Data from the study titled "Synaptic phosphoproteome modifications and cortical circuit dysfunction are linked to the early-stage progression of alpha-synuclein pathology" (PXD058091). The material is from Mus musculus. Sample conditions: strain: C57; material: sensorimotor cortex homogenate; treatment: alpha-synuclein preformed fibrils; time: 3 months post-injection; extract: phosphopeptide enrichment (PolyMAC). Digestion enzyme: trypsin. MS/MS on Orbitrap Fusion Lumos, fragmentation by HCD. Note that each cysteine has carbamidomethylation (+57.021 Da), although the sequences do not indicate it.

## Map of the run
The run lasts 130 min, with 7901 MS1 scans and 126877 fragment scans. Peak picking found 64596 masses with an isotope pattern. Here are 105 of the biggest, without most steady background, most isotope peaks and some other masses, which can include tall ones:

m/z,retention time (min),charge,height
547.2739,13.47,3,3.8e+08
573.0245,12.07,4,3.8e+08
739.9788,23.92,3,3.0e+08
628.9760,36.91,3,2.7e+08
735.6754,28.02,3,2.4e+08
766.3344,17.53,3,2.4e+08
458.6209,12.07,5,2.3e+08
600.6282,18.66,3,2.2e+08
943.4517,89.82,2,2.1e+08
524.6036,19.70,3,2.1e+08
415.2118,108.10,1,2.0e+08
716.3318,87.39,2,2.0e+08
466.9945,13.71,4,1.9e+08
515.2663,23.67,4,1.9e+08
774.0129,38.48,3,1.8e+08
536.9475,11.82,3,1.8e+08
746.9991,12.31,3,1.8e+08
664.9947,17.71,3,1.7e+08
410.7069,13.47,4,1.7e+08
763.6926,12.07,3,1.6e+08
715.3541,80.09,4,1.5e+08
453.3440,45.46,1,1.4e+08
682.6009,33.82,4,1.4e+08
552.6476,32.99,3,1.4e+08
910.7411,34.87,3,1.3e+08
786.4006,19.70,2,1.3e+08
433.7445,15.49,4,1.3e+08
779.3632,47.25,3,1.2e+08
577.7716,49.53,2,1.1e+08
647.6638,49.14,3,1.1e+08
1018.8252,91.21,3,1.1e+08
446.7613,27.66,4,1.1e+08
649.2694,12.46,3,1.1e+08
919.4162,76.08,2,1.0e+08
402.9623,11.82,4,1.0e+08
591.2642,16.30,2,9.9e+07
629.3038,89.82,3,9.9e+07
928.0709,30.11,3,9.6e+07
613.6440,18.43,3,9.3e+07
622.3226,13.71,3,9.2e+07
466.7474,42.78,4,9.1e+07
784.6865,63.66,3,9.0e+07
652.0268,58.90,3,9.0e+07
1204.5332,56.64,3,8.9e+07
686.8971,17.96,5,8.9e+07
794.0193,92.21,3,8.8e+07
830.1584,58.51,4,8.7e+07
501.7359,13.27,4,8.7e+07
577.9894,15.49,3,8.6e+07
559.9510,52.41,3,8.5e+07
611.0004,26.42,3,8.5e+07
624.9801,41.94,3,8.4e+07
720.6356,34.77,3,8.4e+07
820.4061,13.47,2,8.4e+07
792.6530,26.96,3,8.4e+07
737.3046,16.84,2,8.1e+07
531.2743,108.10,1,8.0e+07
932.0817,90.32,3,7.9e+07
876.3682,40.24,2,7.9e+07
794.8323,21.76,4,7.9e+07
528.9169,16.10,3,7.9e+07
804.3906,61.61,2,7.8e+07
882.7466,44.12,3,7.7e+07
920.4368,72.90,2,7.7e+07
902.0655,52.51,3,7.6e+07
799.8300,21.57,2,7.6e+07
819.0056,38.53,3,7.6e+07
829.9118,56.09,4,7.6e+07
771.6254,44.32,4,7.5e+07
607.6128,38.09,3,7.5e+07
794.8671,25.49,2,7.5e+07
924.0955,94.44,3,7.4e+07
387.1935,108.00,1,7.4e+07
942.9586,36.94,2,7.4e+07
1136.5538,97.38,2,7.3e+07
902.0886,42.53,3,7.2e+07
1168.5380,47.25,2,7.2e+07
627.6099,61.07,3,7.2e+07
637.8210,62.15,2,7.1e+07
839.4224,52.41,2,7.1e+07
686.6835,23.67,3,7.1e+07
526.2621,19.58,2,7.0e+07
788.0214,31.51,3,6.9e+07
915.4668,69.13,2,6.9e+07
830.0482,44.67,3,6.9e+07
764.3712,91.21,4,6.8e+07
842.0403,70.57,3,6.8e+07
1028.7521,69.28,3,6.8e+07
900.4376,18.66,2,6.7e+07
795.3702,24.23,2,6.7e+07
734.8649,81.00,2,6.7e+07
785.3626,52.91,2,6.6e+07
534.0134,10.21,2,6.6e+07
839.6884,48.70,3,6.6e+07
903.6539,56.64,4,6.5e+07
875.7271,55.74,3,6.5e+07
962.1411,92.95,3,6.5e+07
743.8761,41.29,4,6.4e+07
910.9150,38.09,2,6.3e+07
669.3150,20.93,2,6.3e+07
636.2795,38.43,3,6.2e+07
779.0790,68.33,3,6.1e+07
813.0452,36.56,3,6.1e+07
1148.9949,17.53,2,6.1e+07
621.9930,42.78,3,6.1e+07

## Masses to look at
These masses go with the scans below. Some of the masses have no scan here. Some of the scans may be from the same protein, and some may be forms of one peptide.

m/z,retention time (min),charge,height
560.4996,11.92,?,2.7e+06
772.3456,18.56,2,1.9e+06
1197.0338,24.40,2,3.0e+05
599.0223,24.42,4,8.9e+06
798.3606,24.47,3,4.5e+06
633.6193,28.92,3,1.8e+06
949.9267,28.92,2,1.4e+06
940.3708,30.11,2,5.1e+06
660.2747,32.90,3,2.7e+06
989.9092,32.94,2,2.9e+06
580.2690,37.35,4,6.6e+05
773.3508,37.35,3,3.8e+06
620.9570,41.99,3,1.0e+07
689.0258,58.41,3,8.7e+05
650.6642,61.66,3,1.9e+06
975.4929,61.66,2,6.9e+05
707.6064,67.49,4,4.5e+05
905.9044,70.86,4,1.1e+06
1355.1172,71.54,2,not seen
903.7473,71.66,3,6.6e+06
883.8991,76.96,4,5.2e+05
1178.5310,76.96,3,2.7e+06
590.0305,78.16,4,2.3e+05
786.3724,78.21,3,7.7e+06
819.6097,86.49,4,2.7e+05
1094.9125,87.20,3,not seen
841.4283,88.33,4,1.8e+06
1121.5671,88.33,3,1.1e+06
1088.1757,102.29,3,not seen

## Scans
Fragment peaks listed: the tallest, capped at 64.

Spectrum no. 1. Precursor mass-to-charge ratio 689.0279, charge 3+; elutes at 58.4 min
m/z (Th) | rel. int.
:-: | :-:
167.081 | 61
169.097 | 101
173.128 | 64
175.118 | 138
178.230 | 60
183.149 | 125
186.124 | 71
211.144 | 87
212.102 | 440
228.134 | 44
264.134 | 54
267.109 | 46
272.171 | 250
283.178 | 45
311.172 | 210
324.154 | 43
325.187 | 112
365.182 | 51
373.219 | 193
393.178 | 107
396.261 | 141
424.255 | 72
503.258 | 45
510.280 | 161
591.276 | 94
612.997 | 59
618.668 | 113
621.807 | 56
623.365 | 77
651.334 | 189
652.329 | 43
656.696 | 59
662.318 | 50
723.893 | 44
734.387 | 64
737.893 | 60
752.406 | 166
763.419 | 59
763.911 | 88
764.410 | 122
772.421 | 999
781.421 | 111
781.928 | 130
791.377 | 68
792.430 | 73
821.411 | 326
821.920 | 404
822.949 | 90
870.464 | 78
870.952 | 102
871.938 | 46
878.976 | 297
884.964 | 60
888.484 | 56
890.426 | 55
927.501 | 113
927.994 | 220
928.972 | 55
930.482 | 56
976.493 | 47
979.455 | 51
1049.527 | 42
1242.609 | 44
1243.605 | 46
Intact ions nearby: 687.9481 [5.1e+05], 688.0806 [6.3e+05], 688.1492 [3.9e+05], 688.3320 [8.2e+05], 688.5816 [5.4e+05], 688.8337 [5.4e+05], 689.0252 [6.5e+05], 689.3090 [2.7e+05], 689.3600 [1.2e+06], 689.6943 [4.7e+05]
Peptide call: LPNVPLQRS(ph)LDEIHPTR
Confidence in the match: very strong, 99%
Other possibilities: none found
Protein: Regulating synaptic membrane exocytosis protein 1 (Rims1, Q99NE5)
Interpreted peaks: {"175.118": "y1", "373.219": "y3", "510.280": "y4", "623.365": "y5", "752.406": "y6", "821.411": "y13^2", "870.952": "y14^2", "976.493": "y16^2", "651.334": "y16^3", "211.144": "b2", "325.187": "b3", "424.255": "b4", "734.387": "y6-18", "1049.527": "y9-98", "723.893": "y12-98^2", "772.421": "y13-98^2", "878.976": "y15-98^2", "927.501": "y16-98^2", "183.149": "a2", "396.261": "a4", "212.102": "PN internal", "311.172": "PNV internal", "821.920": "y13^2+i"}

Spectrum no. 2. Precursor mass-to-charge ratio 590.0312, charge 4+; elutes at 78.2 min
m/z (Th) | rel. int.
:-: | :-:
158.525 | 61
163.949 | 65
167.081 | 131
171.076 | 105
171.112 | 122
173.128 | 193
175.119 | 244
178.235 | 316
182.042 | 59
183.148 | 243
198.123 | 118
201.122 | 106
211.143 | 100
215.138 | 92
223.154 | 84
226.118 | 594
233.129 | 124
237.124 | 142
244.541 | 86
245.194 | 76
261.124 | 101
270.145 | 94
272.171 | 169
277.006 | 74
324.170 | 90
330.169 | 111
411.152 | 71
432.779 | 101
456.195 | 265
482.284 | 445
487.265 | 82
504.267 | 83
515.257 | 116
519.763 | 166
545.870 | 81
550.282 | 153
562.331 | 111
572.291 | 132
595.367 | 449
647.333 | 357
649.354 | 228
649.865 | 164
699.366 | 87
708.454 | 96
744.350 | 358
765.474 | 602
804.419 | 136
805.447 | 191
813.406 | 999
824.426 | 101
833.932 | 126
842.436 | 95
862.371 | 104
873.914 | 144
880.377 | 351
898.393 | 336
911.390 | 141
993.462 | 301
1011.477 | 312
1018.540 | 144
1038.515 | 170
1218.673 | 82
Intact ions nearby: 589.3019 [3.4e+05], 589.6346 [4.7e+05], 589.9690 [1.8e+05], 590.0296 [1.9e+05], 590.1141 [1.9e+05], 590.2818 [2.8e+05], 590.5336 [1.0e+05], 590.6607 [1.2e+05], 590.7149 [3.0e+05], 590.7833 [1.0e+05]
Peptide call: LQTHDESSLPLPQPS(ph)PFMPR
Confidence in the match: strong, 90%
Other possibilities: none found
Protein: Regulating synaptic membrane exocytosis protein 1 (Rims1, Q99NE5)
Interpreted peaks: {"175.119": "y1", "272.171": "y2", "550.282": "y4", "647.333": "y5", "324.170": "y5^2", "911.390": "y7", "456.195": "y7^2", "898.393": "b8", "1011.477": "b9", "813.406": "y7-98", "1038.515": "y9-98", "519.763": "y9-98^2", "880.377": "b8-18", "993.462": "b9-18"}

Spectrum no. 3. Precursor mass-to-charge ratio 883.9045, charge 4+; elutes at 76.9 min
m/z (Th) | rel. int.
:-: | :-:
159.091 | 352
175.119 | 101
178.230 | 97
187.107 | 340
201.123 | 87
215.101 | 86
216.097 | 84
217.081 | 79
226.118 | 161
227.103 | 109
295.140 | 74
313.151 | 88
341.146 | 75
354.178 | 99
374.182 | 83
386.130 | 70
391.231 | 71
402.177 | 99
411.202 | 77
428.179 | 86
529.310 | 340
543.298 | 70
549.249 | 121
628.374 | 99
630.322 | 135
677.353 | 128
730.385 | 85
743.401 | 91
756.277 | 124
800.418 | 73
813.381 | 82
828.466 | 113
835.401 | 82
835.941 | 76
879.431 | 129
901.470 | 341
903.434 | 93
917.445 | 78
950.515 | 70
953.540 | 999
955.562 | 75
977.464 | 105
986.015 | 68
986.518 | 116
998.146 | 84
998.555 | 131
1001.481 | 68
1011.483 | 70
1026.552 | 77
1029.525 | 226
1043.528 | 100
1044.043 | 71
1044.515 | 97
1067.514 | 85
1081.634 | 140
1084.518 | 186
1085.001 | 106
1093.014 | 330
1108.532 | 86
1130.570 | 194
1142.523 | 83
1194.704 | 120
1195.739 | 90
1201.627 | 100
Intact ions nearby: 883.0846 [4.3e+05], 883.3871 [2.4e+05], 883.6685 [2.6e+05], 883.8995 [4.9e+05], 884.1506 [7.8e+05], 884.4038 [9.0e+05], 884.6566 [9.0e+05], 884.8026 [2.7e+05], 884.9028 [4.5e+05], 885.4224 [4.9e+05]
Peptide call: SGAWFFGSGPQQPSQDGTLS(ph)DTATGAGSEVPREK
Confidence in the match: weak, 45%
Other possibilities: SGAWFFGSGPQQPSQDGT(ph)LSDTATGAGSEVPREK (very weak, 30%); SGAWFFGSGPQQPSQDGTLSDT(ph)ATGAGSEVPREK (very weak, 10%); something else (very weak, 15%)
Localization is not certain.
Protein: Regulating synaptic membrane exocytosis protein 1 (Rims1, Q99NE5)
Interpreted peaks (top candidate): {"529.310": "y4", "628.374": "y5", "901.470": "y8", "1029.525": "y10", "1130.570": "y11", "1201.627": "y12", "216.097": "b3", "402.177": "b4", "549.249": "b5", "800.418": "y16-98^2", "879.431": "y18-98^2", "1044.515": "y21-98^2", "1093.014": "y22-98^2", "374.182": "a4", "295.140": "QPS-18 internal", "313.151": "QPS internal", "354.178": "PQQ internal", "428.179": "PSQD internal", "159.091": "immonium W"}

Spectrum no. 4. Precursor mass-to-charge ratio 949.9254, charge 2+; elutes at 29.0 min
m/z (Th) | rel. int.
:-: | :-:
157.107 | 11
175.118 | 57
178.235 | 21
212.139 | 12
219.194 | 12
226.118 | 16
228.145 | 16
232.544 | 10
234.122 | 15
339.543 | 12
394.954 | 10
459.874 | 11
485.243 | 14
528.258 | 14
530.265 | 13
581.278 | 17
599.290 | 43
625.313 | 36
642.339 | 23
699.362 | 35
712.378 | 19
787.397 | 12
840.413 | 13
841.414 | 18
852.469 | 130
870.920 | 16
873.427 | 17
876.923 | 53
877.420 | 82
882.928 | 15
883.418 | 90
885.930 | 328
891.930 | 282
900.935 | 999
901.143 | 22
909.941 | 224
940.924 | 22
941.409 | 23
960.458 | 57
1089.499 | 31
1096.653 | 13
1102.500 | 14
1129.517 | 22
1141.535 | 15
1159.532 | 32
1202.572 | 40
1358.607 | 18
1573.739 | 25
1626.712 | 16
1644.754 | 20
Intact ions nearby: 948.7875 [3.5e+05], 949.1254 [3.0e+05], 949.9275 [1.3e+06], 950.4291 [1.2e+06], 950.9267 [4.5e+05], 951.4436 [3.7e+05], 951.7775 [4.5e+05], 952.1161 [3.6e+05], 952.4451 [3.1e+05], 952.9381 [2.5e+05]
Peptide call: RASQSS(ph)LESSSGPPCIR
Confidence in the match: strong, 90%
Other possibilities: none found
Protein: Regulating synaptic membrane exocytosis protein 1 (Rims1, Q99NE5)
Interpreted peaks: {"175.118": "y1", "642.339": "y5", "699.362": "y6", "873.427": "y8", "960.458": "y9", "1089.499": "y10", "1202.572": "y11", "228.145": "b2", "530.265": "b5", "157.107": "y1-18", "528.258": "y4-17", "625.313": "y5-17", "1573.739": "y15-98", "1644.754": "y16-98", "599.290": "b6-98", "712.378": "b7-98", "841.414": "b8-98", "1102.500": "b11-98", "1159.532": "b12-98", "900.935": "precursor-98^2", "940.924": "precursor-18^2", "941.409": "precursor-17^2"}

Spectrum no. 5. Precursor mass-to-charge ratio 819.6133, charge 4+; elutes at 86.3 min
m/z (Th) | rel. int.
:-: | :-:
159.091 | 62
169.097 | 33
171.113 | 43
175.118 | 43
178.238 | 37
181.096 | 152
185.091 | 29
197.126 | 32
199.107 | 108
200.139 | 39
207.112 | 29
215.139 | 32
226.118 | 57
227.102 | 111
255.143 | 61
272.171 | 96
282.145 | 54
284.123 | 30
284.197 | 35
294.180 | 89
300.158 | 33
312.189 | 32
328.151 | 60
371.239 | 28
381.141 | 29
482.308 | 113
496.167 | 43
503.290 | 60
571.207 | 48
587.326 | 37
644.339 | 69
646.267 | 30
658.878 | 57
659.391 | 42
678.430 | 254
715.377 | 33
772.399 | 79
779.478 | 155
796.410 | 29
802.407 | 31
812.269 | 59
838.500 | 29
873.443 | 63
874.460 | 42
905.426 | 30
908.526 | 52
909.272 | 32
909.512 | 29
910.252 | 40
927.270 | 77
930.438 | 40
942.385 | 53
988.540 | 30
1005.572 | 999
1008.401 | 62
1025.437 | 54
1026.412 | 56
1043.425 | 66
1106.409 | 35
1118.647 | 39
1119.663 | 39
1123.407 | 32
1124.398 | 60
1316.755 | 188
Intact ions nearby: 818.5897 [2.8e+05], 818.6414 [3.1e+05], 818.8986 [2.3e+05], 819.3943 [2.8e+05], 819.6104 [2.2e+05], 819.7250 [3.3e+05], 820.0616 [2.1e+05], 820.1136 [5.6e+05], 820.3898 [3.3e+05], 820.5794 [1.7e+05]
Peptide call: SGAWFFGS(ph)GPQQPSQDGTLSDTATGAGSEVPR
Confidence in the match: very weak, 20%
Other possibilities: S(ph)GAWFFGSGPQQPSQDGTLSDTATGAGSEVPR (very weak, 15%); SGAWFFGSGPQQPSQDGTLS(ph)DTATGAGSEVPR (very weak, 15%); SGAWFFGSGPQQPSQDGTLSDT(ph)ATGAGSEVPR (very weak, 15%); something else (very weak, 35%)
Localization is not certain.
Protein: Regulating synaptic membrane exocytosis protein 1 (Rims1, Q99NE5), if the peptide is right
Interpreted peaks (top candidate): {"175.118": "y1", "272.171": "y2", "371.239": "y3", "587.326": "y5", "644.339": "y6", "715.377": "y7", "772.399": "y8", "873.443": "y9", "255.143": "y2-17", "159.091": "immonium W"}

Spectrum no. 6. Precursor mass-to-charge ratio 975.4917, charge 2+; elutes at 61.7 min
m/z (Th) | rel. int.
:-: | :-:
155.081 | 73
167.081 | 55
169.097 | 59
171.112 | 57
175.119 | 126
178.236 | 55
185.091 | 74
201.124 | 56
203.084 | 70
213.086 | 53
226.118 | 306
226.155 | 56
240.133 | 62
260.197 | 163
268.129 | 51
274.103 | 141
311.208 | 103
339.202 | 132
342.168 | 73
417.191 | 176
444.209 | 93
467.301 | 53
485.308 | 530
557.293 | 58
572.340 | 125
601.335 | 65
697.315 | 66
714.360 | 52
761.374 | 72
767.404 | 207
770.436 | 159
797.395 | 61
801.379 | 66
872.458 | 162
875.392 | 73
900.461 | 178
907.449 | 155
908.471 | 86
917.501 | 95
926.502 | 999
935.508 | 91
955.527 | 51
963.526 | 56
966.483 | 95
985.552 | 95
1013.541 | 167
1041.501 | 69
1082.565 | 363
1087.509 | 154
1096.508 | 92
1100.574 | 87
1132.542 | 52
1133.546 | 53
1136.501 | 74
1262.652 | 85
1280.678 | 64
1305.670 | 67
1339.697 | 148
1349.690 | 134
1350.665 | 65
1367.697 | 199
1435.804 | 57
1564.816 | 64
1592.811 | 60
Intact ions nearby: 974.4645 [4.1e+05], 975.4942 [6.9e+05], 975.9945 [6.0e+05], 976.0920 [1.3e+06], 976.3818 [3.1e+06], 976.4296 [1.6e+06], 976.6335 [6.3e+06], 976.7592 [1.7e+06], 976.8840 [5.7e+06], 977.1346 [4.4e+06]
Peptide call: MERPSISVIS(ph)PTSPGALK
Confidence in the match: strong, 95%
Other possibilities: none found
Protein: Regulating synaptic membrane exocytosis protein 1 (Rims1, Q99NE5)
Interpreted peaks: {"260.197": "y2", "485.308": "y5", "572.340": "y6", "770.436": "y8", "767.404": "y15^2", "417.191": "b3", "714.360": "b6", "900.461": "b8", "1013.541": "b9", "1435.804": "y15-98", "1082.565": "b10-98", "1367.697": "b13-98", "1592.811": "b16-98", "985.552": "a9", "926.502": "precursor-98^2", "966.483": "precursor-18^2", "155.081": "PG internal", "167.081": "PS-18 internal", "185.091": "PS internal", "201.124": "SI internal", "226.118": "PGA internal", "339.202": "PGAL internal"}

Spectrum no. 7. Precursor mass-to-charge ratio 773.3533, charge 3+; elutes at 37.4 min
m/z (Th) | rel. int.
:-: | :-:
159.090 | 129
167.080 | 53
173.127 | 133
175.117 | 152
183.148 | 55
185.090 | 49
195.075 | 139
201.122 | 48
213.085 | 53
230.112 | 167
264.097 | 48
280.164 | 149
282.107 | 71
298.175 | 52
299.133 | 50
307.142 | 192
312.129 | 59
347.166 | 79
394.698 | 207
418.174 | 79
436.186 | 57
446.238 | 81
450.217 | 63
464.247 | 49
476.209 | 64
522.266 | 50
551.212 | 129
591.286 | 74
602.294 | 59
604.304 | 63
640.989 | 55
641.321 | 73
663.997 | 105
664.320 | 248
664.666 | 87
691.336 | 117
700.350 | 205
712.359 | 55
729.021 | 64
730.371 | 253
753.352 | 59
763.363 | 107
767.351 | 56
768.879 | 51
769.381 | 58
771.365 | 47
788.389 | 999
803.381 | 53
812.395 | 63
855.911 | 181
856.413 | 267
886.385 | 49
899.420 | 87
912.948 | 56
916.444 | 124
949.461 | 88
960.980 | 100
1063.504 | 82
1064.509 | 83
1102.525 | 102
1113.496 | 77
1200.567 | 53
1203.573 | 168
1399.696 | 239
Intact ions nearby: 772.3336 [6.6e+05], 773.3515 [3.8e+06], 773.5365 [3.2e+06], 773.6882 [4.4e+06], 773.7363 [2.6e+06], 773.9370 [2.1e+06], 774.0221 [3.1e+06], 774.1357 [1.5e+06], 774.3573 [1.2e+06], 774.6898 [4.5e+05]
Peptide call: ETS(ph)PISSHPVTWQPSKEGDR
Confidence in the match: moderate, 80%
Other possibilities: ET(ph)SPISSHPVTWQPSKEGDR (very weak, 15%)
Localization is not certain.
Protein: Regulating synaptic membrane exocytosis protein 1 (Rims1, Q99NE5)
Interpreted peaks (top candidate): {"175.117": "y1", "347.166": "y3", "476.209": "y4", "604.304": "y5", "691.336": "y6", "788.389": "y7", "394.698": "y7^2", "916.444": "y8", "1102.525": "y9", "1203.573": "y10", "602.294": "y10^2", "1399.696": "y12", "700.350": "y12^2", "768.879": "y13^2", "812.395": "y14^2", "855.911": "y15^2", "960.980": "y17^2", "640.989": "y17^3", "771.365": "y7-17", "899.420": "y8-17", "450.217": "y8-17^2", "213.085": "b2-18", "767.351": "precursor-18^3", "167.080": "PS-18 internal", "173.127": "IS-28 internal", "185.090": "PS internal", "201.122": "IS internal", "280.164": "PIS-18 internal", "298.175": "PIS internal", "312.129": "SSH internal", "522.266": "PISSH internal", "159.090": "immonium W", "641.321": "y17^3+i", "769.381": "y13^2+i", "856.413": "y15^2+i"}

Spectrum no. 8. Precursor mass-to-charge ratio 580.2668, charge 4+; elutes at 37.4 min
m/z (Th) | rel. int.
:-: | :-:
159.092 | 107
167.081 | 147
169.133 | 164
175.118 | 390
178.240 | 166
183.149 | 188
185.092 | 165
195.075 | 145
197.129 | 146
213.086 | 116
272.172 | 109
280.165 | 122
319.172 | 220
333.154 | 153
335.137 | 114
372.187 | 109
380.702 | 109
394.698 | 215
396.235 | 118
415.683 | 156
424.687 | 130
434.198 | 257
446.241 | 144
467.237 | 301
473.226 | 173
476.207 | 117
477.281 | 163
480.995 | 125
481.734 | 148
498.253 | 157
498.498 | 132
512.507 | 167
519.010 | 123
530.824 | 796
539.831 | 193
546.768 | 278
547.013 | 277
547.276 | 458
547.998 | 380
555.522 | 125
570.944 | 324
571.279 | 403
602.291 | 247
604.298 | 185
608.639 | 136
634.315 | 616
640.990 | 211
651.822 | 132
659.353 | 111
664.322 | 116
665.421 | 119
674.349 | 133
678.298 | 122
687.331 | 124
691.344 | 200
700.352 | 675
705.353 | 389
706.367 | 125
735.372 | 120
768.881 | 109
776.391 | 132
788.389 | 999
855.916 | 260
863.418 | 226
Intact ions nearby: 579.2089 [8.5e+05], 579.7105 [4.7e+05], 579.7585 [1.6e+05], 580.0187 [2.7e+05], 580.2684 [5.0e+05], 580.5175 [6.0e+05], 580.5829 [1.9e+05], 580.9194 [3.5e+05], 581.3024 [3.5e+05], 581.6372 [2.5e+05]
Peptide call: ETS(ph)PISSHPVTWQPSKEGDR
Confidence in the match: moderate, 75%
Other possibilities: ET(ph)SPISSHPVTWQPSKEGDR (very weak, 15%)
Localization is not certain.
Protein: Regulating synaptic membrane exocytosis protein 1 (Rims1, Q99NE5)
Interpreted peaks (top candidate): {"175.118": "y1", "476.207": "y4", "604.298": "y5", "788.389": "y7", "394.698": "y7^2", "602.291": "y10^2", "651.822": "y11^2", "700.352": "y12^2", "467.237": "y12^3", "768.881": "y13^2", "855.916": "y15^2", "570.944": "y15^3", "608.639": "y16^3", "640.990": "y17^3", "480.995": "y17^4", "213.086": "b2-18", "159.092": "immonium W", "571.279": "y15^3+i"}

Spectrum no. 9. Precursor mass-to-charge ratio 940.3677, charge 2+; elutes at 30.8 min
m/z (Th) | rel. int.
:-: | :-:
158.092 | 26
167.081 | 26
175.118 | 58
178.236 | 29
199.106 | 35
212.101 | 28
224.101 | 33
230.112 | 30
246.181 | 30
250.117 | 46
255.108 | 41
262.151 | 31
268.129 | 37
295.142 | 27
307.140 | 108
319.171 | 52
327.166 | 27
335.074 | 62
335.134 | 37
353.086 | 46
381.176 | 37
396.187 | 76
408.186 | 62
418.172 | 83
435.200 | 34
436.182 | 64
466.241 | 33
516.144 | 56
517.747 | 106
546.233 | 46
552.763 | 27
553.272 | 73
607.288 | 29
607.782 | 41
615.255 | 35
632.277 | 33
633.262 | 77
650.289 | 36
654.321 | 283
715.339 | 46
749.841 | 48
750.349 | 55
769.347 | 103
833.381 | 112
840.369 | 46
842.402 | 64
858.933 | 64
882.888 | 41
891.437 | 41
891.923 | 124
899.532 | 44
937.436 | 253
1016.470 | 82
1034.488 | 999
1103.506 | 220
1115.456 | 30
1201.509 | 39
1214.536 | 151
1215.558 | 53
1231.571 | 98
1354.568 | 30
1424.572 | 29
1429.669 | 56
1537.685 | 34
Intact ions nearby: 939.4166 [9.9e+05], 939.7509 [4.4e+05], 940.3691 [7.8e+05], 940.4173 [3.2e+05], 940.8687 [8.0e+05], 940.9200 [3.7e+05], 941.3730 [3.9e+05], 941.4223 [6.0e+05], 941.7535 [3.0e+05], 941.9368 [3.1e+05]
Peptide call: QGS(ph)PTQS(ph)PPADTSFGSR
Confidence in the match: very strong, 99%
Other possibilities: none found
Protein: Regulating synaptic membrane exocytosis protein 1 (Rims1, Q99NE5)
Interpreted peaks: {"175.118": "y1", "262.151": "y2", "319.171": "y3", "466.241": "y4", "553.272": "y5", "654.321": "y6", "769.347": "y7", "937.436": "y9", "1034.488": "y10", "517.747": "y10^2", "353.086": "b3", "1016.470": "y10-18", "1103.506": "y11-98", "1231.571": "y12-98", "1429.669": "y14-98", "715.339": "y14-98^2", "255.108": "b3-98", "335.074": "b3-18", "158.092": "a2", "199.106": "PT internal", "212.101": "TQ-18 internal", "230.112": "TQ internal", "327.166": "PTQ internal", "381.176": "PPAD internal"}

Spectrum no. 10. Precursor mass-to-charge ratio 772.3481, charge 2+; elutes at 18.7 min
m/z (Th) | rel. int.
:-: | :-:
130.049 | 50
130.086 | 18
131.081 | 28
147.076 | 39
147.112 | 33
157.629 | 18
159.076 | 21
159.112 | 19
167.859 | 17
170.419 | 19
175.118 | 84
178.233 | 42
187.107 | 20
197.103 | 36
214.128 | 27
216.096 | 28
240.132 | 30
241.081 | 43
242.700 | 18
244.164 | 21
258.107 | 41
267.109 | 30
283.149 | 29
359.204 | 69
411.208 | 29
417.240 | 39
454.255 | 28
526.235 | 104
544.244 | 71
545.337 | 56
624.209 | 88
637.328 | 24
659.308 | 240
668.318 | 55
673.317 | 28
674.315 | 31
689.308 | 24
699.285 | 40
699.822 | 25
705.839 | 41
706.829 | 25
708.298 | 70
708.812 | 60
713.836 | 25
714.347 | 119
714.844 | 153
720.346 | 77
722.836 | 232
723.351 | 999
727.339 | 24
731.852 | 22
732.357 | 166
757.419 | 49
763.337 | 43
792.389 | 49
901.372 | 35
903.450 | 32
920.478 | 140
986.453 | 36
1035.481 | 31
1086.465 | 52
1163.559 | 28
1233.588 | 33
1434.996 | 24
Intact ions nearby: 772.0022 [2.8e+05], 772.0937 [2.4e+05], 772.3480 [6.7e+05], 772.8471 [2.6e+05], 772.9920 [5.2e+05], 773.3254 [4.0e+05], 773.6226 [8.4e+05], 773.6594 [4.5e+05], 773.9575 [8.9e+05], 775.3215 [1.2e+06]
Peptide call: GRS(ph)QDYPDRLEK
Confidence in the match: very strong, 99%
Other possibilities: none found
Protein: Regulating synaptic membrane exocytosis protein 1 (Rims1, Q99NE5)
Interpreted peaks: {"147.112": "y1", "545.337": "y4", "757.419": "y6", "920.478": "y7", "1163.559": "y9", "214.128": "b2", "624.209": "b5", "699.285": "b11^2", "130.086": "y1-17", "903.450": "y7-17", "197.103": "b2-17", "283.149": "b3-98", "411.208": "b4-98", "526.235": "b5-98", "901.372": "b8-98", "723.351": "precursor-98^2", "763.337": "precursor-18^2"}

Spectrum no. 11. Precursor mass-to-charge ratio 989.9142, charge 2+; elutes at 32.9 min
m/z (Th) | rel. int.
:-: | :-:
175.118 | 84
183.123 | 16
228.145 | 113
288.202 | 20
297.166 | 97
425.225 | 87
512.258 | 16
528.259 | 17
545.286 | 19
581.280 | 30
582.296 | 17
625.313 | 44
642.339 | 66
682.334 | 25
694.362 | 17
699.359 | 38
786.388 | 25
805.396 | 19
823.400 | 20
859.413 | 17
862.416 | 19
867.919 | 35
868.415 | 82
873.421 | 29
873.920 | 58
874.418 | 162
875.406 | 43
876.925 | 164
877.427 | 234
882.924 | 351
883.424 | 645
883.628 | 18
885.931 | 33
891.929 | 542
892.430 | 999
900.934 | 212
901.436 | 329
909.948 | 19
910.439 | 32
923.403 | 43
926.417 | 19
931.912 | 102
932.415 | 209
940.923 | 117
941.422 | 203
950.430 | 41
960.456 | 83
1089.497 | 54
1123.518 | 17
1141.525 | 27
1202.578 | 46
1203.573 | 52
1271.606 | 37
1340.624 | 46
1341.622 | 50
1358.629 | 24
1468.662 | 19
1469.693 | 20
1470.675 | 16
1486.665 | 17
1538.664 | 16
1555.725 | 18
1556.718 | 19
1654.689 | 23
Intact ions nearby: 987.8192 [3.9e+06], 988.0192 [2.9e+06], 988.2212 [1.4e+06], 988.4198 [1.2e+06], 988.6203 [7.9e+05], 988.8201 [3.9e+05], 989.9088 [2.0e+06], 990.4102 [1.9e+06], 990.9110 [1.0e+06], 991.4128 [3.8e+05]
Compared with scan 4, this peptide measures about 79.98 Da heavier. Shared peaks include scan 4's b2, y1, y5, y6, y8, y9, y10 and y11.
Peptide call: RAS(ph)QSS(ph)LESSSGPPCIR
Confidence in the match: strong, 85%
Other possibilities: something else (very weak, 15%)
Protein: Regulating synaptic membrane exocytosis protein 1 (Rims1, Q99NE5)
Interpreted peaks: {"175.118": "y1", "288.202": "y2", "545.286": "y4", "642.339": "y5", "699.359": "y6", "786.388": "y7", "873.421": "y8", "960.456": "y9", "1089.497": "y10", "1202.578": "y11", "228.145": "b2", "528.259": "y4-17", "625.313": "y5-17", "682.334": "y6-17", "1271.606": "y12-98", "1358.629": "y13-98", "297.166": "b3-98", "425.225": "b4-98", "512.258": "b5-98", "940.923": "precursor-98^2", "941.422": "precursor-98^2+i", "1203.573": "y11+i"}

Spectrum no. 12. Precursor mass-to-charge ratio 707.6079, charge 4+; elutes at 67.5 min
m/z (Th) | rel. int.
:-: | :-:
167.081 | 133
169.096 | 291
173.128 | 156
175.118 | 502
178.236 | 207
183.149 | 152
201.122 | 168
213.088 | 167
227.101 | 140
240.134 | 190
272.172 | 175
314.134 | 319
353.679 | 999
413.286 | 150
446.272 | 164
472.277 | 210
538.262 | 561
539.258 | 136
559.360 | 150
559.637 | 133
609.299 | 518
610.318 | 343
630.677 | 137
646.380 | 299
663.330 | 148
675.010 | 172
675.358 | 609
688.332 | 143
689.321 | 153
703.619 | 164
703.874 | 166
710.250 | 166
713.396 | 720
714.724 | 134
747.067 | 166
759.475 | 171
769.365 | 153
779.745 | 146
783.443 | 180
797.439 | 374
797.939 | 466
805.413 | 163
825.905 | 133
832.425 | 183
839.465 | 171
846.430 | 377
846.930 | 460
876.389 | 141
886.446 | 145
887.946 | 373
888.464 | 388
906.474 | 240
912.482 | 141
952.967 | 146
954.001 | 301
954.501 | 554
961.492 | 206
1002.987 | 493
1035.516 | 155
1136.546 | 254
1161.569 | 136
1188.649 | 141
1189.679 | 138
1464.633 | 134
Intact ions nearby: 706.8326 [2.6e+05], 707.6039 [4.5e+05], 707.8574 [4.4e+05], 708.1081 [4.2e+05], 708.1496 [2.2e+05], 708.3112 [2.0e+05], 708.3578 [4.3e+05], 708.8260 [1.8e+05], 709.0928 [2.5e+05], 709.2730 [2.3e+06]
Peptide call: KVNVT(ph)VDYIRPASPATETVPAFSER
Confidence in the match: moderate, 65%
Other possibilities: KVNVTVDYIRPAS(ph)PATETVPAFSER (very weak, 25%)
Localization is not certain.
Protein: Staphylococcal nuclease domain-containing protein 1 (Snd1, Q78PY7)
Interpreted peaks (top candidate): {"175.118": "y1", "538.262": "y4", "609.299": "y5", "353.679": "y6^2", "805.413": "y7", "906.474": "y8", "1035.516": "y9", "1136.546": "y10", "610.318": "y17^3", "846.430": "b15^2", "961.492": "b17^2", "675.010": "b18^3", "688.332": "y6-18", "689.321": "y6-17", "888.464": "y8-18", "713.396": "b13-98^2", "797.439": "b15-98^2", "887.946": "b16-18^2", "912.482": "b17-98^2", "952.967": "b17-17^2", "1002.987": "b18-18^2", "169.096": "PA internal", "173.128": "TV-28 internal", "201.122": "TV internal", "797.939": "b15-98^2+i", "846.930": "b15^2+i"}

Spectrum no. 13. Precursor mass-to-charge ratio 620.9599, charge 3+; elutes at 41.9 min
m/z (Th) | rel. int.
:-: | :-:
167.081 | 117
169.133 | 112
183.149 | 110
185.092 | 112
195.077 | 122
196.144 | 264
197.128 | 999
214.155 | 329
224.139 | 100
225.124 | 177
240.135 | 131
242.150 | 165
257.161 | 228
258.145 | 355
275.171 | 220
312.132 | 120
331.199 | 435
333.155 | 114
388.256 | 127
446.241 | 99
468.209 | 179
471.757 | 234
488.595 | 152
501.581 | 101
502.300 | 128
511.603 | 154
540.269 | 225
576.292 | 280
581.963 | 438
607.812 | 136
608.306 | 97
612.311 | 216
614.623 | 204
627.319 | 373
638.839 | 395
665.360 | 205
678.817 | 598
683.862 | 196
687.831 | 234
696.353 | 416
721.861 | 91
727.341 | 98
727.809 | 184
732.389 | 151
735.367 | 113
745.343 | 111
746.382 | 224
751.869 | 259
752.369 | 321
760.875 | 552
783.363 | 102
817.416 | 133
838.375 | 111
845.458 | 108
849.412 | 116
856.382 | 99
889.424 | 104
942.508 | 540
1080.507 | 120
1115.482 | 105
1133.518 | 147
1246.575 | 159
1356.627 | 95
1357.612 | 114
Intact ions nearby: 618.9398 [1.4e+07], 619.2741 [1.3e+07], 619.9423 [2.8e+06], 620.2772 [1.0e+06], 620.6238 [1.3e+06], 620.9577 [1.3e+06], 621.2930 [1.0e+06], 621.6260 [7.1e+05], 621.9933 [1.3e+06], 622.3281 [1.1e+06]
Peptide call: ETS(ph)PISSHPVTWQPSK
Confidence in the match: moderate, 75%
Other possibilities: ET(ph)SPISSHPVTWQPSK (very weak, 15%); QLEDGRT(ph)LSDYNIQK with an M+1 precursor (very weak, 5%)
Protein: Regulating synaptic membrane exocytosis protein 1 (Rims1, Q99NE5)
Interpreted peaks (top candidate): {"331.199": "y3", "746.382": "y6", "845.458": "y7", "942.508": "y8", "471.757": "y8^2", "627.319": "y11^2", "683.862": "y12^2", "732.389": "y13^2", "488.595": "y13^3", "1115.482": "b10", "817.416": "y15-98^2"}

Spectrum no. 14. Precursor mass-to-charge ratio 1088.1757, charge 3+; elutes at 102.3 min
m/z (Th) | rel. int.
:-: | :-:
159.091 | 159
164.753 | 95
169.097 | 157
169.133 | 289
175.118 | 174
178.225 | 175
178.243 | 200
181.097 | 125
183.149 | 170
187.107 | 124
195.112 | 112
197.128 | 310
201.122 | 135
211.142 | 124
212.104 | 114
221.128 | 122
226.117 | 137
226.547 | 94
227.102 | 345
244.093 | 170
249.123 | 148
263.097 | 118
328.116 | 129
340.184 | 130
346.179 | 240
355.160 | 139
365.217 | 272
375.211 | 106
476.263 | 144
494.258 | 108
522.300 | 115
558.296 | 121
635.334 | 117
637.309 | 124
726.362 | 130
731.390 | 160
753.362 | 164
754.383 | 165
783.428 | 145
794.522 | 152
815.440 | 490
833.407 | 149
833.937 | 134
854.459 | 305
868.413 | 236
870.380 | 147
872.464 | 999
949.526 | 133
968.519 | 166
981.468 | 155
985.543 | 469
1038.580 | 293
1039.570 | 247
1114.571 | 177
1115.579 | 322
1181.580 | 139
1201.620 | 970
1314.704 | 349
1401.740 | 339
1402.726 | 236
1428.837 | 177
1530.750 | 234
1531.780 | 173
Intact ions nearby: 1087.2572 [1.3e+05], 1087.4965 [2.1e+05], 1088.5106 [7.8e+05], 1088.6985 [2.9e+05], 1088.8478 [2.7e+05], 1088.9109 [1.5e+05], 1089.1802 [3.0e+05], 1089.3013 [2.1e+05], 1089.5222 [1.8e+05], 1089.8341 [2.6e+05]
Peptide call: GPPSRKGS(ph)LSIEDT(ph)FESISELGPLELMGR
Confidence in the match: very weak, 15%
Other possibilities: GPPS(ph)RKGSLSIEDT(ph)FESISELGPLELMGR (very weak, 15%); GPPS(ph)RKGSLS(ph)IEDTFESISELGPLELMGR (very weak, 10%); GPPSRKGS(ph)LS(ph)IEDTFESISELGPLELMGR (very weak, 10%); something else (weak, 50%)
Localization is not certain.
Protein: Synaptotagmin-12 (Syt12, Q920N7), if the peptide is right
Interpreted peaks (top candidate): {"175.118": "y1", "476.263": "y4", "815.440": "y7", "872.464": "y8", "985.543": "y9", "1201.620": "y11", "1314.704": "y12", "1401.740": "y13", "854.459": "y8-18", "968.519": "y9-17", "949.526": "b10-98", "340.184": "PLE internal"}

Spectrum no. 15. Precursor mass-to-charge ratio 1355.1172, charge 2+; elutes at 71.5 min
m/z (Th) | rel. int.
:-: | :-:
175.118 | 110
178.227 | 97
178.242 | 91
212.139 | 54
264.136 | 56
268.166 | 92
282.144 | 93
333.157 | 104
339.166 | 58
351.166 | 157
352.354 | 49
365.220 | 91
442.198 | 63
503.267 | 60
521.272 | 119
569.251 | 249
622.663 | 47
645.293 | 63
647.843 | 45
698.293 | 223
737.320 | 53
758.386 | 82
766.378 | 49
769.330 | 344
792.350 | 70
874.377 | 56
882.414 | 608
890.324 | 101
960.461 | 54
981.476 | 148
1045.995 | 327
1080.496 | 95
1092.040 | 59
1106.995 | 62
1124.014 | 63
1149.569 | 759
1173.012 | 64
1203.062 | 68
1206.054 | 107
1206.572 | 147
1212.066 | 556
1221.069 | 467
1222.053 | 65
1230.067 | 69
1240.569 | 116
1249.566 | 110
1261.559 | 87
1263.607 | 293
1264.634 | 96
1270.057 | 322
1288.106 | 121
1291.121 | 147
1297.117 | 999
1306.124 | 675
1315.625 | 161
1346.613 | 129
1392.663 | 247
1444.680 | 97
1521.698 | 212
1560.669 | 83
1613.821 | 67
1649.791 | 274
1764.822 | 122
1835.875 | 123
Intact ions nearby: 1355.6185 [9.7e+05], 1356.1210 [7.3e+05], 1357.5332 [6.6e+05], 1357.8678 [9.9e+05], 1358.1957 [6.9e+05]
Peptide call: LGPPSS(ph)PSAADKEENPAVLAESCFR
Confidence in the match: moderate, 80%
Other possibilities: LGPPS(ph)SPSAADKEENPAVLAESCFR (very weak, 15%)
Localization is not certain.
Protein: Protein EFR3 homolog A (Efr3a, Q8BG67)
Interpreted peaks (top candidate): {"175.118": "y1", "569.251": "y4", "698.293": "y5", "769.330": "y6", "882.414": "y7", "981.476": "y8", "1149.569": "y10", "1263.607": "y11", "1392.663": "y12", "1521.698": "y13", "1649.791": "y14", "1764.822": "y15", "1835.875": "y16", "1045.995": "y19^2", "1173.012": "y21^2", "1270.057": "y23^2", "268.166": "b3", "365.220": "b4", "874.377": "b9", "1560.669": "b15", "1080.496": "y20-98^2", "1124.014": "y21-98^2", "1221.069": "y23-98^2", "1261.559": "y23-17^2", "1249.566": "y24-98^2", "521.272": "b6-98", "1306.124": "precursor-98^2", "1346.613": "precursor-17^2", "264.136": "PPS-18 internal", "282.144": "PPS internal", "339.166": "GPPS internal"}

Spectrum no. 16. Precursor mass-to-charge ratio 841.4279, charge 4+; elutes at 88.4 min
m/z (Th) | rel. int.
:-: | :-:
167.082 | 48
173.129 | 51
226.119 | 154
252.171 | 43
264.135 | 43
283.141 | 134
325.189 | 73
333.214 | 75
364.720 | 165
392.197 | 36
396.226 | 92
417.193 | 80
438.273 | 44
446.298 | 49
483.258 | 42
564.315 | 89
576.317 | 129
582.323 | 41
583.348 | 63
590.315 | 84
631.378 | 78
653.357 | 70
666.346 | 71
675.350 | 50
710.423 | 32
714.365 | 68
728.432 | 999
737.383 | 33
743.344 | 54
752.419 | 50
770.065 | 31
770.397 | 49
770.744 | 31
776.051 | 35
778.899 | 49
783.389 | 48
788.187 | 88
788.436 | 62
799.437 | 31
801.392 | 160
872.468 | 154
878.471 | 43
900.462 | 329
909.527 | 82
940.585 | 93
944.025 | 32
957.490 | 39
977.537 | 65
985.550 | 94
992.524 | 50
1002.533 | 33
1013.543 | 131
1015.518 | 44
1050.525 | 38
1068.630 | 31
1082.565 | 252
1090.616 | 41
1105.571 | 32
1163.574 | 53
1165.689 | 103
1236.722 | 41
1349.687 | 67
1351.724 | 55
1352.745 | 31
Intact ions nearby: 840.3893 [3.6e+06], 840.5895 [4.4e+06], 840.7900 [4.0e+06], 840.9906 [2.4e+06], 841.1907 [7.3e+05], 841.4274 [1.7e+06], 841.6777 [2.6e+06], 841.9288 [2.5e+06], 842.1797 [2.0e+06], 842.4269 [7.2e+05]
Compared with scan 6, the neutral mass is about 1412.71 Da heavier. Recurring here: that scan's b3, b6, b8 and b9.
Peptide call: MERPSISVIS(ph)PTS(ph)PGALKDAPQVLPGQLSVK
Confidence in the match: strong, 90%
Other possibilities: MERPSISVIS(ph)PT(ph)SPGALKDAPQVLPGQLSVK (very weak, 5%)
Localization is not certain.
Protein: Regulating synaptic membrane exocytosis protein 1 (Rims1, Q99NE5)
Interpreted peaks (top candidate): {"333.214": "y3", "446.298": "y4", "631.378": "y6", "728.432": "y7", "364.720": "y7^2", "940.585": "y9", "1068.630": "y10", "1165.689": "y11", "583.348": "y11^2", "1236.722": "y12", "909.527": "y18^2", "737.383": "y28^4", "417.193": "b3", "714.365": "b6", "801.392": "b7", "900.462": "b8", "1013.543": "b9", "710.423": "y7-18", "944.025": "y19-98^2", "783.389": "b7-18", "392.197": "b7-18^2", "1082.565": "b10-98", "590.315": "b11-98^2", "957.490": "b18-98^2", "1050.525": "b20-98^2", "872.468": "a8", "985.550": "a9", "226.119": "PQ internal", "283.141": "PGQ internal", "325.189": "PQV internal", "396.226": "APQV internal", "438.273": "PQVL internal", "483.258": "PGQLS internal", "582.323": "PGALKD internal"}

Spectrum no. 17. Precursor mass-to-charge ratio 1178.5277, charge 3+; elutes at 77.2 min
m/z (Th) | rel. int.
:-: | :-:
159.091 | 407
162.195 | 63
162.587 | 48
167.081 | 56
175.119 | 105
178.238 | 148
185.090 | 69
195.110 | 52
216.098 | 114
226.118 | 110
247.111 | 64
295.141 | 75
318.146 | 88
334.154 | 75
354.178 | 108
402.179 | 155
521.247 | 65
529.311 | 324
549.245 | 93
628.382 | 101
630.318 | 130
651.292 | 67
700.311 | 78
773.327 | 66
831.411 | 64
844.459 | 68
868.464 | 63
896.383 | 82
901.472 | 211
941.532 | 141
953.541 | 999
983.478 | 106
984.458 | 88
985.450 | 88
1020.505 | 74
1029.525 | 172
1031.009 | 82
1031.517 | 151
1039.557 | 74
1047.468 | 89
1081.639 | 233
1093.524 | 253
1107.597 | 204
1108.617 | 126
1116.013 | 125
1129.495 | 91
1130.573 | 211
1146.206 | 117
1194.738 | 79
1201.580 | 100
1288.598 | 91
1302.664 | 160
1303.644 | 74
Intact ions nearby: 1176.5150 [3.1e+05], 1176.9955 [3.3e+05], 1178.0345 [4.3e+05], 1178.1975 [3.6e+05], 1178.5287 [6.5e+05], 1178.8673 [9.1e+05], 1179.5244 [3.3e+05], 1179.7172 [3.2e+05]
Peptide call: SGAWFFGSGPQQPS(ph)QDGTLSDTATGAGSEVPREK with an M+1 precursor
Confidence in the match: very weak, 30%
Other possibilities: SGAWFFGSGPQQPSQDGTLS(ph)DTATGAGSEVPREK with an M+1 precursor (very weak, 25%); SGAWFFGS(ph)GPQQPSQDGTLSDTATGAGSEVPREK with an M+1 precursor (very weak, 15%); SGAWFFGSGPQQPSQDGT(ph)LSDTATGAGSEVPREK with an M+1 precursor (very weak, 15%)
Localization is not certain.
Protein: Regulating synaptic membrane exocytosis protein 1 (Rims1, Q99NE5)
Interpreted peaks (top candidate): {"529.311": "y4", "628.382": "y5", "844.459": "y7", "901.472": "y8", "1029.525": "y10", "1130.573": "y11", "1302.664": "y13", "216.098": "b3", "402.179": "b4", "549.245": "b5", "521.247": "a5", "354.178": "PQQ internal", "159.091": "immonium W"}

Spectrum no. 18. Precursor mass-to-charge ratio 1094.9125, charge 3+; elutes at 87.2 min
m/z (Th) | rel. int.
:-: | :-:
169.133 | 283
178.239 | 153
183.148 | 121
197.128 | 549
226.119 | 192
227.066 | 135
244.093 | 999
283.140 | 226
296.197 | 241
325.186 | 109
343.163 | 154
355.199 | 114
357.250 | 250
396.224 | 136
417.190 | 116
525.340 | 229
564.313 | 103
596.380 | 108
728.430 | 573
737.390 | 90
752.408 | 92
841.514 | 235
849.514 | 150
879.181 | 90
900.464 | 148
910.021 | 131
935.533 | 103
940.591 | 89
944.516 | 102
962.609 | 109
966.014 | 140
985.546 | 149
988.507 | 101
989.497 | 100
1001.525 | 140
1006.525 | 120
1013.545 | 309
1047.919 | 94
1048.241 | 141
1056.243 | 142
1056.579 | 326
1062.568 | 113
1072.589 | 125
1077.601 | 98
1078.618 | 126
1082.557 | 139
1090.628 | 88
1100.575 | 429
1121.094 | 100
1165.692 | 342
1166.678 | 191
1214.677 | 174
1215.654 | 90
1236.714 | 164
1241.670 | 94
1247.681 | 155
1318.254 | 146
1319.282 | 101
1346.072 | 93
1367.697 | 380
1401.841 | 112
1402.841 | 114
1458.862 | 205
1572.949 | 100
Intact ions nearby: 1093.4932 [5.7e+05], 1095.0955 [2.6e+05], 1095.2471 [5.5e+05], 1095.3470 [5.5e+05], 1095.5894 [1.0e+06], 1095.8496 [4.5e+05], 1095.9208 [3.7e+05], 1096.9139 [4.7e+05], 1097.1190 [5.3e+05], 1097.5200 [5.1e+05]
Relative to scan 16, the neutral mass is about 79.97 Da lighter. The peaks in common include scan 16's b3, b8, b9, y7, y9 and y11.
Peptide call: MERPSISVISPTS(ph)PGALKDAPQVLPGQLSVK
Confidence in the match: moderate, 75%
Other possibilities: MERPSISVISPT(ph)SPGALKDAPQVLPGQLSVK (very weak, 10%)
Localization is not certain.
Protein: Regulating synaptic membrane exocytosis protein 1 (Rims1, Q99NE5)
Interpreted peaks (top candidate): {"728.430": "y7", "841.514": "y8", "940.591": "y9", "1165.692": "y11", "1241.670": "y24^2", "417.190": "b3", "900.464": "b8", "1013.545": "b9", "1100.575": "b10", "1082.557": "b10-18", "1367.697": "b13-98", "985.546": "a9", "226.119": "PGA internal", "283.140": "PGQ internal", "325.186": "PQV internal", "396.224": "APQV internal"}

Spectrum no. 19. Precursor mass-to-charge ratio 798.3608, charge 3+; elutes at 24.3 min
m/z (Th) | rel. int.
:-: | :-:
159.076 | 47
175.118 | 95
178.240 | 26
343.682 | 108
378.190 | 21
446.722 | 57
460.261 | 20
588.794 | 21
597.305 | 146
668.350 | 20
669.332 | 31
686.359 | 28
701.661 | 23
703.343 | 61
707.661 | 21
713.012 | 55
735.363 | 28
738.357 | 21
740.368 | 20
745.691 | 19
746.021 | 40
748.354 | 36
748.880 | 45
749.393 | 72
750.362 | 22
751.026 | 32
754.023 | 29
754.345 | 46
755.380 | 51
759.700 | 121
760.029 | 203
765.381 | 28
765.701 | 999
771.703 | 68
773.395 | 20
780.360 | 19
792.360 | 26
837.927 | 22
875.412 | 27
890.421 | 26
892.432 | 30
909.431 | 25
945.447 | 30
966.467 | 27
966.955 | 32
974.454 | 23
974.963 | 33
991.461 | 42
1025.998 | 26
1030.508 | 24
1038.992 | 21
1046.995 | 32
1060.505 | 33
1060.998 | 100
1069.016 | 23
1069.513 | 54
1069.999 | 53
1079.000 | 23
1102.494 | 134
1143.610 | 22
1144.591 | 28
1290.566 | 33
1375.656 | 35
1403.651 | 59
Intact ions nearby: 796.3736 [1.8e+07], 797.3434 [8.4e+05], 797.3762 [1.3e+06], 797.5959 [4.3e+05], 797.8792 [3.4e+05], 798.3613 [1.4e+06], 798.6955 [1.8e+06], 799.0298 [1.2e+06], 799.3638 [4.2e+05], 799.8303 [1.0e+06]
Peptide call: SASTNCLRPDTSLHS(ph)PERER
Confidence in the match: very strong, 99%
Other possibilities: none found
Protein: Regulating synaptic membrane exocytosis protein 1 (Rims1, Q99NE5)
Interpreted peaks: {"175.118": "y1", "460.261": "y3", "686.359": "y5", "343.682": "y5^2", "159.076": "b2", "890.421": "b8", "1102.494": "b10", "1290.566": "b12", "1403.651": "b13", "668.350": "y5-18", "669.332": "y5-17", "755.380": "y6-98", "378.190": "y6-98^2", "892.432": "y7-98", "446.722": "y7-98^2", "597.305": "y10-98^2", "703.343": "y12-98^2", "837.927": "y14-98^2", "974.963": "y16-98^2", "1069.016": "y18-98^2", "1060.998": "b19-98^2", "1375.656": "a13", "765.701": "precursor-98^3", "792.360": "precursor-18^3", "1069.513": "y18-98^2+i"}

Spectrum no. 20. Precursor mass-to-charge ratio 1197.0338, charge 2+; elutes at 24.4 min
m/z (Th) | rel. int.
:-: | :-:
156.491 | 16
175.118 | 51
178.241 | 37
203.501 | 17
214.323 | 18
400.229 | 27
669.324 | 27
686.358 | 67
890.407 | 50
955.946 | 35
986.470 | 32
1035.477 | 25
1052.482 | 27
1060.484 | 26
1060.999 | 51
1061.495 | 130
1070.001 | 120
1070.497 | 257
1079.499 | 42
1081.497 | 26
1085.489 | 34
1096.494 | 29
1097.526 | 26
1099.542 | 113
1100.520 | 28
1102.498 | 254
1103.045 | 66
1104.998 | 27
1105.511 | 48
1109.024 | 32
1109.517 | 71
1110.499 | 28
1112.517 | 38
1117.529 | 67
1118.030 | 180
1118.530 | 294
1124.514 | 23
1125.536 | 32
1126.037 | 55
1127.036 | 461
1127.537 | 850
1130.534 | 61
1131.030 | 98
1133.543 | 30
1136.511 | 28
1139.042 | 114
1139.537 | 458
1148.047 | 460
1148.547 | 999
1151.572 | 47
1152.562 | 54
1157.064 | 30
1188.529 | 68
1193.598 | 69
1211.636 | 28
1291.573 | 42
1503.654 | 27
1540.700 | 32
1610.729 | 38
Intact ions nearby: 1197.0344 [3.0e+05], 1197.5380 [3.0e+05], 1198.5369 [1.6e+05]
The same neutral mass as scan 19, at another charge and at about the same time. Recurring here: that scan's b8, b10, y1 and y5.
Peptide call: SASTNCLRPDTSLHS(ph)PERER
Confidence in the match: strong, 85%
Other possibilities: something else (very weak, 15%)
Protein: Regulating synaptic membrane exocytosis protein 1 (Rims1, Q99NE5)
Interpreted peaks: {"175.118": "y1", "686.358": "y5", "1291.573": "y10", "1503.654": "y12", "890.407": "b8", "1102.498": "b10", "1540.700": "b14", "669.324": "y5-17", "1193.598": "y10-98", "1085.489": "b10-17", "1060.999": "b19-98^2", "1148.047": "precursor-98^2", "1188.529": "precursor-17^2", "1148.547": "precursor-98^2+i"}

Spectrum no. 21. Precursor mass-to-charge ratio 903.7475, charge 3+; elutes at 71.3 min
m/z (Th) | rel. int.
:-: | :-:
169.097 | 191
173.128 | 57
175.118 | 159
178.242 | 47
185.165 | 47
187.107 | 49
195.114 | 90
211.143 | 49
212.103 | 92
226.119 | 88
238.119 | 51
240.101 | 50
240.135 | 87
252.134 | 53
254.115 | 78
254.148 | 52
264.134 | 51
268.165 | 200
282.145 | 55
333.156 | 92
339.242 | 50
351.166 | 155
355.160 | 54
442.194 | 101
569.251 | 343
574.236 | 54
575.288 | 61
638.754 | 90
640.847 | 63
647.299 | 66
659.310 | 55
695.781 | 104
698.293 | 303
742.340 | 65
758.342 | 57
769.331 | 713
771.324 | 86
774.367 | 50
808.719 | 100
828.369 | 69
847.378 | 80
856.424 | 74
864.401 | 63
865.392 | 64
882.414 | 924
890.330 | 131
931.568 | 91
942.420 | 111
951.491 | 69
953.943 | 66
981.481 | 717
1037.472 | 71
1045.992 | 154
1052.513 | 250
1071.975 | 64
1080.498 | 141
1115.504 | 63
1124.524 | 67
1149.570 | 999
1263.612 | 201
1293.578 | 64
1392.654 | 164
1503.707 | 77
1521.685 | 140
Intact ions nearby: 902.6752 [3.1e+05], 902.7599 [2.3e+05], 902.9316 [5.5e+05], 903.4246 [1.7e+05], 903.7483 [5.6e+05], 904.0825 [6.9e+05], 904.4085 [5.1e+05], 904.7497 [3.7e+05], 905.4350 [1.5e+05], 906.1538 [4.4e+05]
Peptide call: LGPPSS(ph)PSAADKEENPAVLAESCFR
Confidence in the match: strong, 95%
Other possibilities: none found
Protein: Protein EFR3 homolog A (Efr3a, Q8BG67)
Interpreted peaks: {"175.118": "y1", "569.251": "y4", "698.293": "y5", "769.331": "y6", "882.414": "y7", "981.481": "y8", "1052.513": "y9", "1149.570": "y10", "575.288": "y10^2", "1263.612": "y11", "1392.654": "y12", "1521.685": "y13", "953.943": "y17^2", "1045.992": "y19^2", "268.165": "b3", "864.401": "y7-18", "865.392": "y7-17", "1037.472": "y19-17^2", "1080.498": "y20-98^2", "169.097": "PA internal", "195.114": "PP internal", "212.103": "NP internal", "252.134": "GPP internal", "264.134": "PPS-18 internal", "282.145": "PPS internal", "442.194": "PSAAD internal"}

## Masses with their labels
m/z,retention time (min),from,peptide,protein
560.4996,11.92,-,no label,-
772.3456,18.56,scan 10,GRS(ph)QDYPDRLEK,Rims1
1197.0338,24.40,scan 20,SASTNCLRPDTSLHS(ph)PERER,Rims1
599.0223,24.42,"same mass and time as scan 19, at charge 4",SASTNCLRPDTSLHS(ph)PERER,Rims1
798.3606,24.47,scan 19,SASTNCLRPDTSLHS(ph)PERER,Rims1
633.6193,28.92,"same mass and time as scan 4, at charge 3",RASQSS(ph)LESSSGPPCIR,Rims1
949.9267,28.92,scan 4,RASQSS(ph)LESSSGPPCIR,Rims1
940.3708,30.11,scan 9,QGS(ph)PTQS(ph)PPADTSFGSR,Rims1
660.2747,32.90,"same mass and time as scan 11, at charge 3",RAS(ph)QSS(ph)LESSSGPPCIR,Rims1
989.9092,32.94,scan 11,RAS(ph)QSS(ph)LESSSGPPCIR,Rims1
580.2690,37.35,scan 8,ETS(ph)PISSHPVTWQPSKEGDR (site uncertain),Rims1
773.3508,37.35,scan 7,ETS(ph)PISSHPVTWQPSKEGDR (site uncertain),Rims1
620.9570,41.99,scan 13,ETS(ph)PISSHPVTWQPSK (site uncertain),Rims1
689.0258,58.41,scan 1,LPNVPLQRS(ph)LDEIHPTR,Rims1
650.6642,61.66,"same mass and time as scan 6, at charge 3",MERPSISVIS(ph)PTSPGALK,Rims1
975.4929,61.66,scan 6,MERPSISVIS(ph)PTSPGALK,Rims1
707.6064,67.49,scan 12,KVNVT(ph)VDYIRPASPATETVPAFSER (site uncertain),Snd1
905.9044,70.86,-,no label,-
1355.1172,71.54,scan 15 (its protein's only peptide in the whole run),LGPPSS(ph)PSAADKEENPAVLAESCFR (site uncertain),Efr3a (rests on one peptide)
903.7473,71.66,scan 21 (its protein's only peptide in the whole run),LGPPSS(ph)PSAADKEENPAVLAESCFR,Efr3a (rests on one peptide)
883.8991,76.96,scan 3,SGAWFFGSGPQQPSQDGTLS(ph)DTATGAGSEVPREK (site uncertain),Rims1
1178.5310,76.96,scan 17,SGAWFFGSGPQQPS(ph)QDGTLSDTATGAGSEVPREK with an M+1 precursor (site uncertain),Rims1
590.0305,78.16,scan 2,LQTHDESSLPLPQPS(ph)PFMPR,Rims1
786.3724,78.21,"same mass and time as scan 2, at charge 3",LQTHDESSLPLPQPS(ph)PFMPR,Rims1
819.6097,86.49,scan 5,SGAWFFGS(ph)GPQQPSQDGTLSDTATGAGSEVPR (only a guess),"Rims1, if the peptide is right"
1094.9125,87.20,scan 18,MERPSISVISPTS(ph)PGALKDAPQVLPGQLSVK (site uncertain),Rims1
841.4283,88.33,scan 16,MERPSISVIS(ph)PTS(ph)PGALKDAPQVLPGQLSVK (site uncertain),Rims1
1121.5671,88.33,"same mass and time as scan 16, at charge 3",MERPSISVIS(ph)PTS(ph)PGALKDAPQVLPGQLSVK (site uncertain),Rims1
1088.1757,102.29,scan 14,GPPSRKGS(ph)LSIEDT(ph)FESISELGPLELMGR (only a guess),"Syt12, if the peptide is right"

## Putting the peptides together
- Scans 1, 2, 3, 4, 6, 7, 8, 9, 10, 11, 13, 16, 17, 18, 19 and 20: 11 peptides of Regulating synaptic membrane exocytosis protein 1 (Rims1, Q99NE5). These scans cover residues 198-231, 344-355, 411-430, 554-584, 702-721, 804-820, 885-904, 1021-1037 and 1446-1462 of its 1463 residues. Scan 5 may belong here too.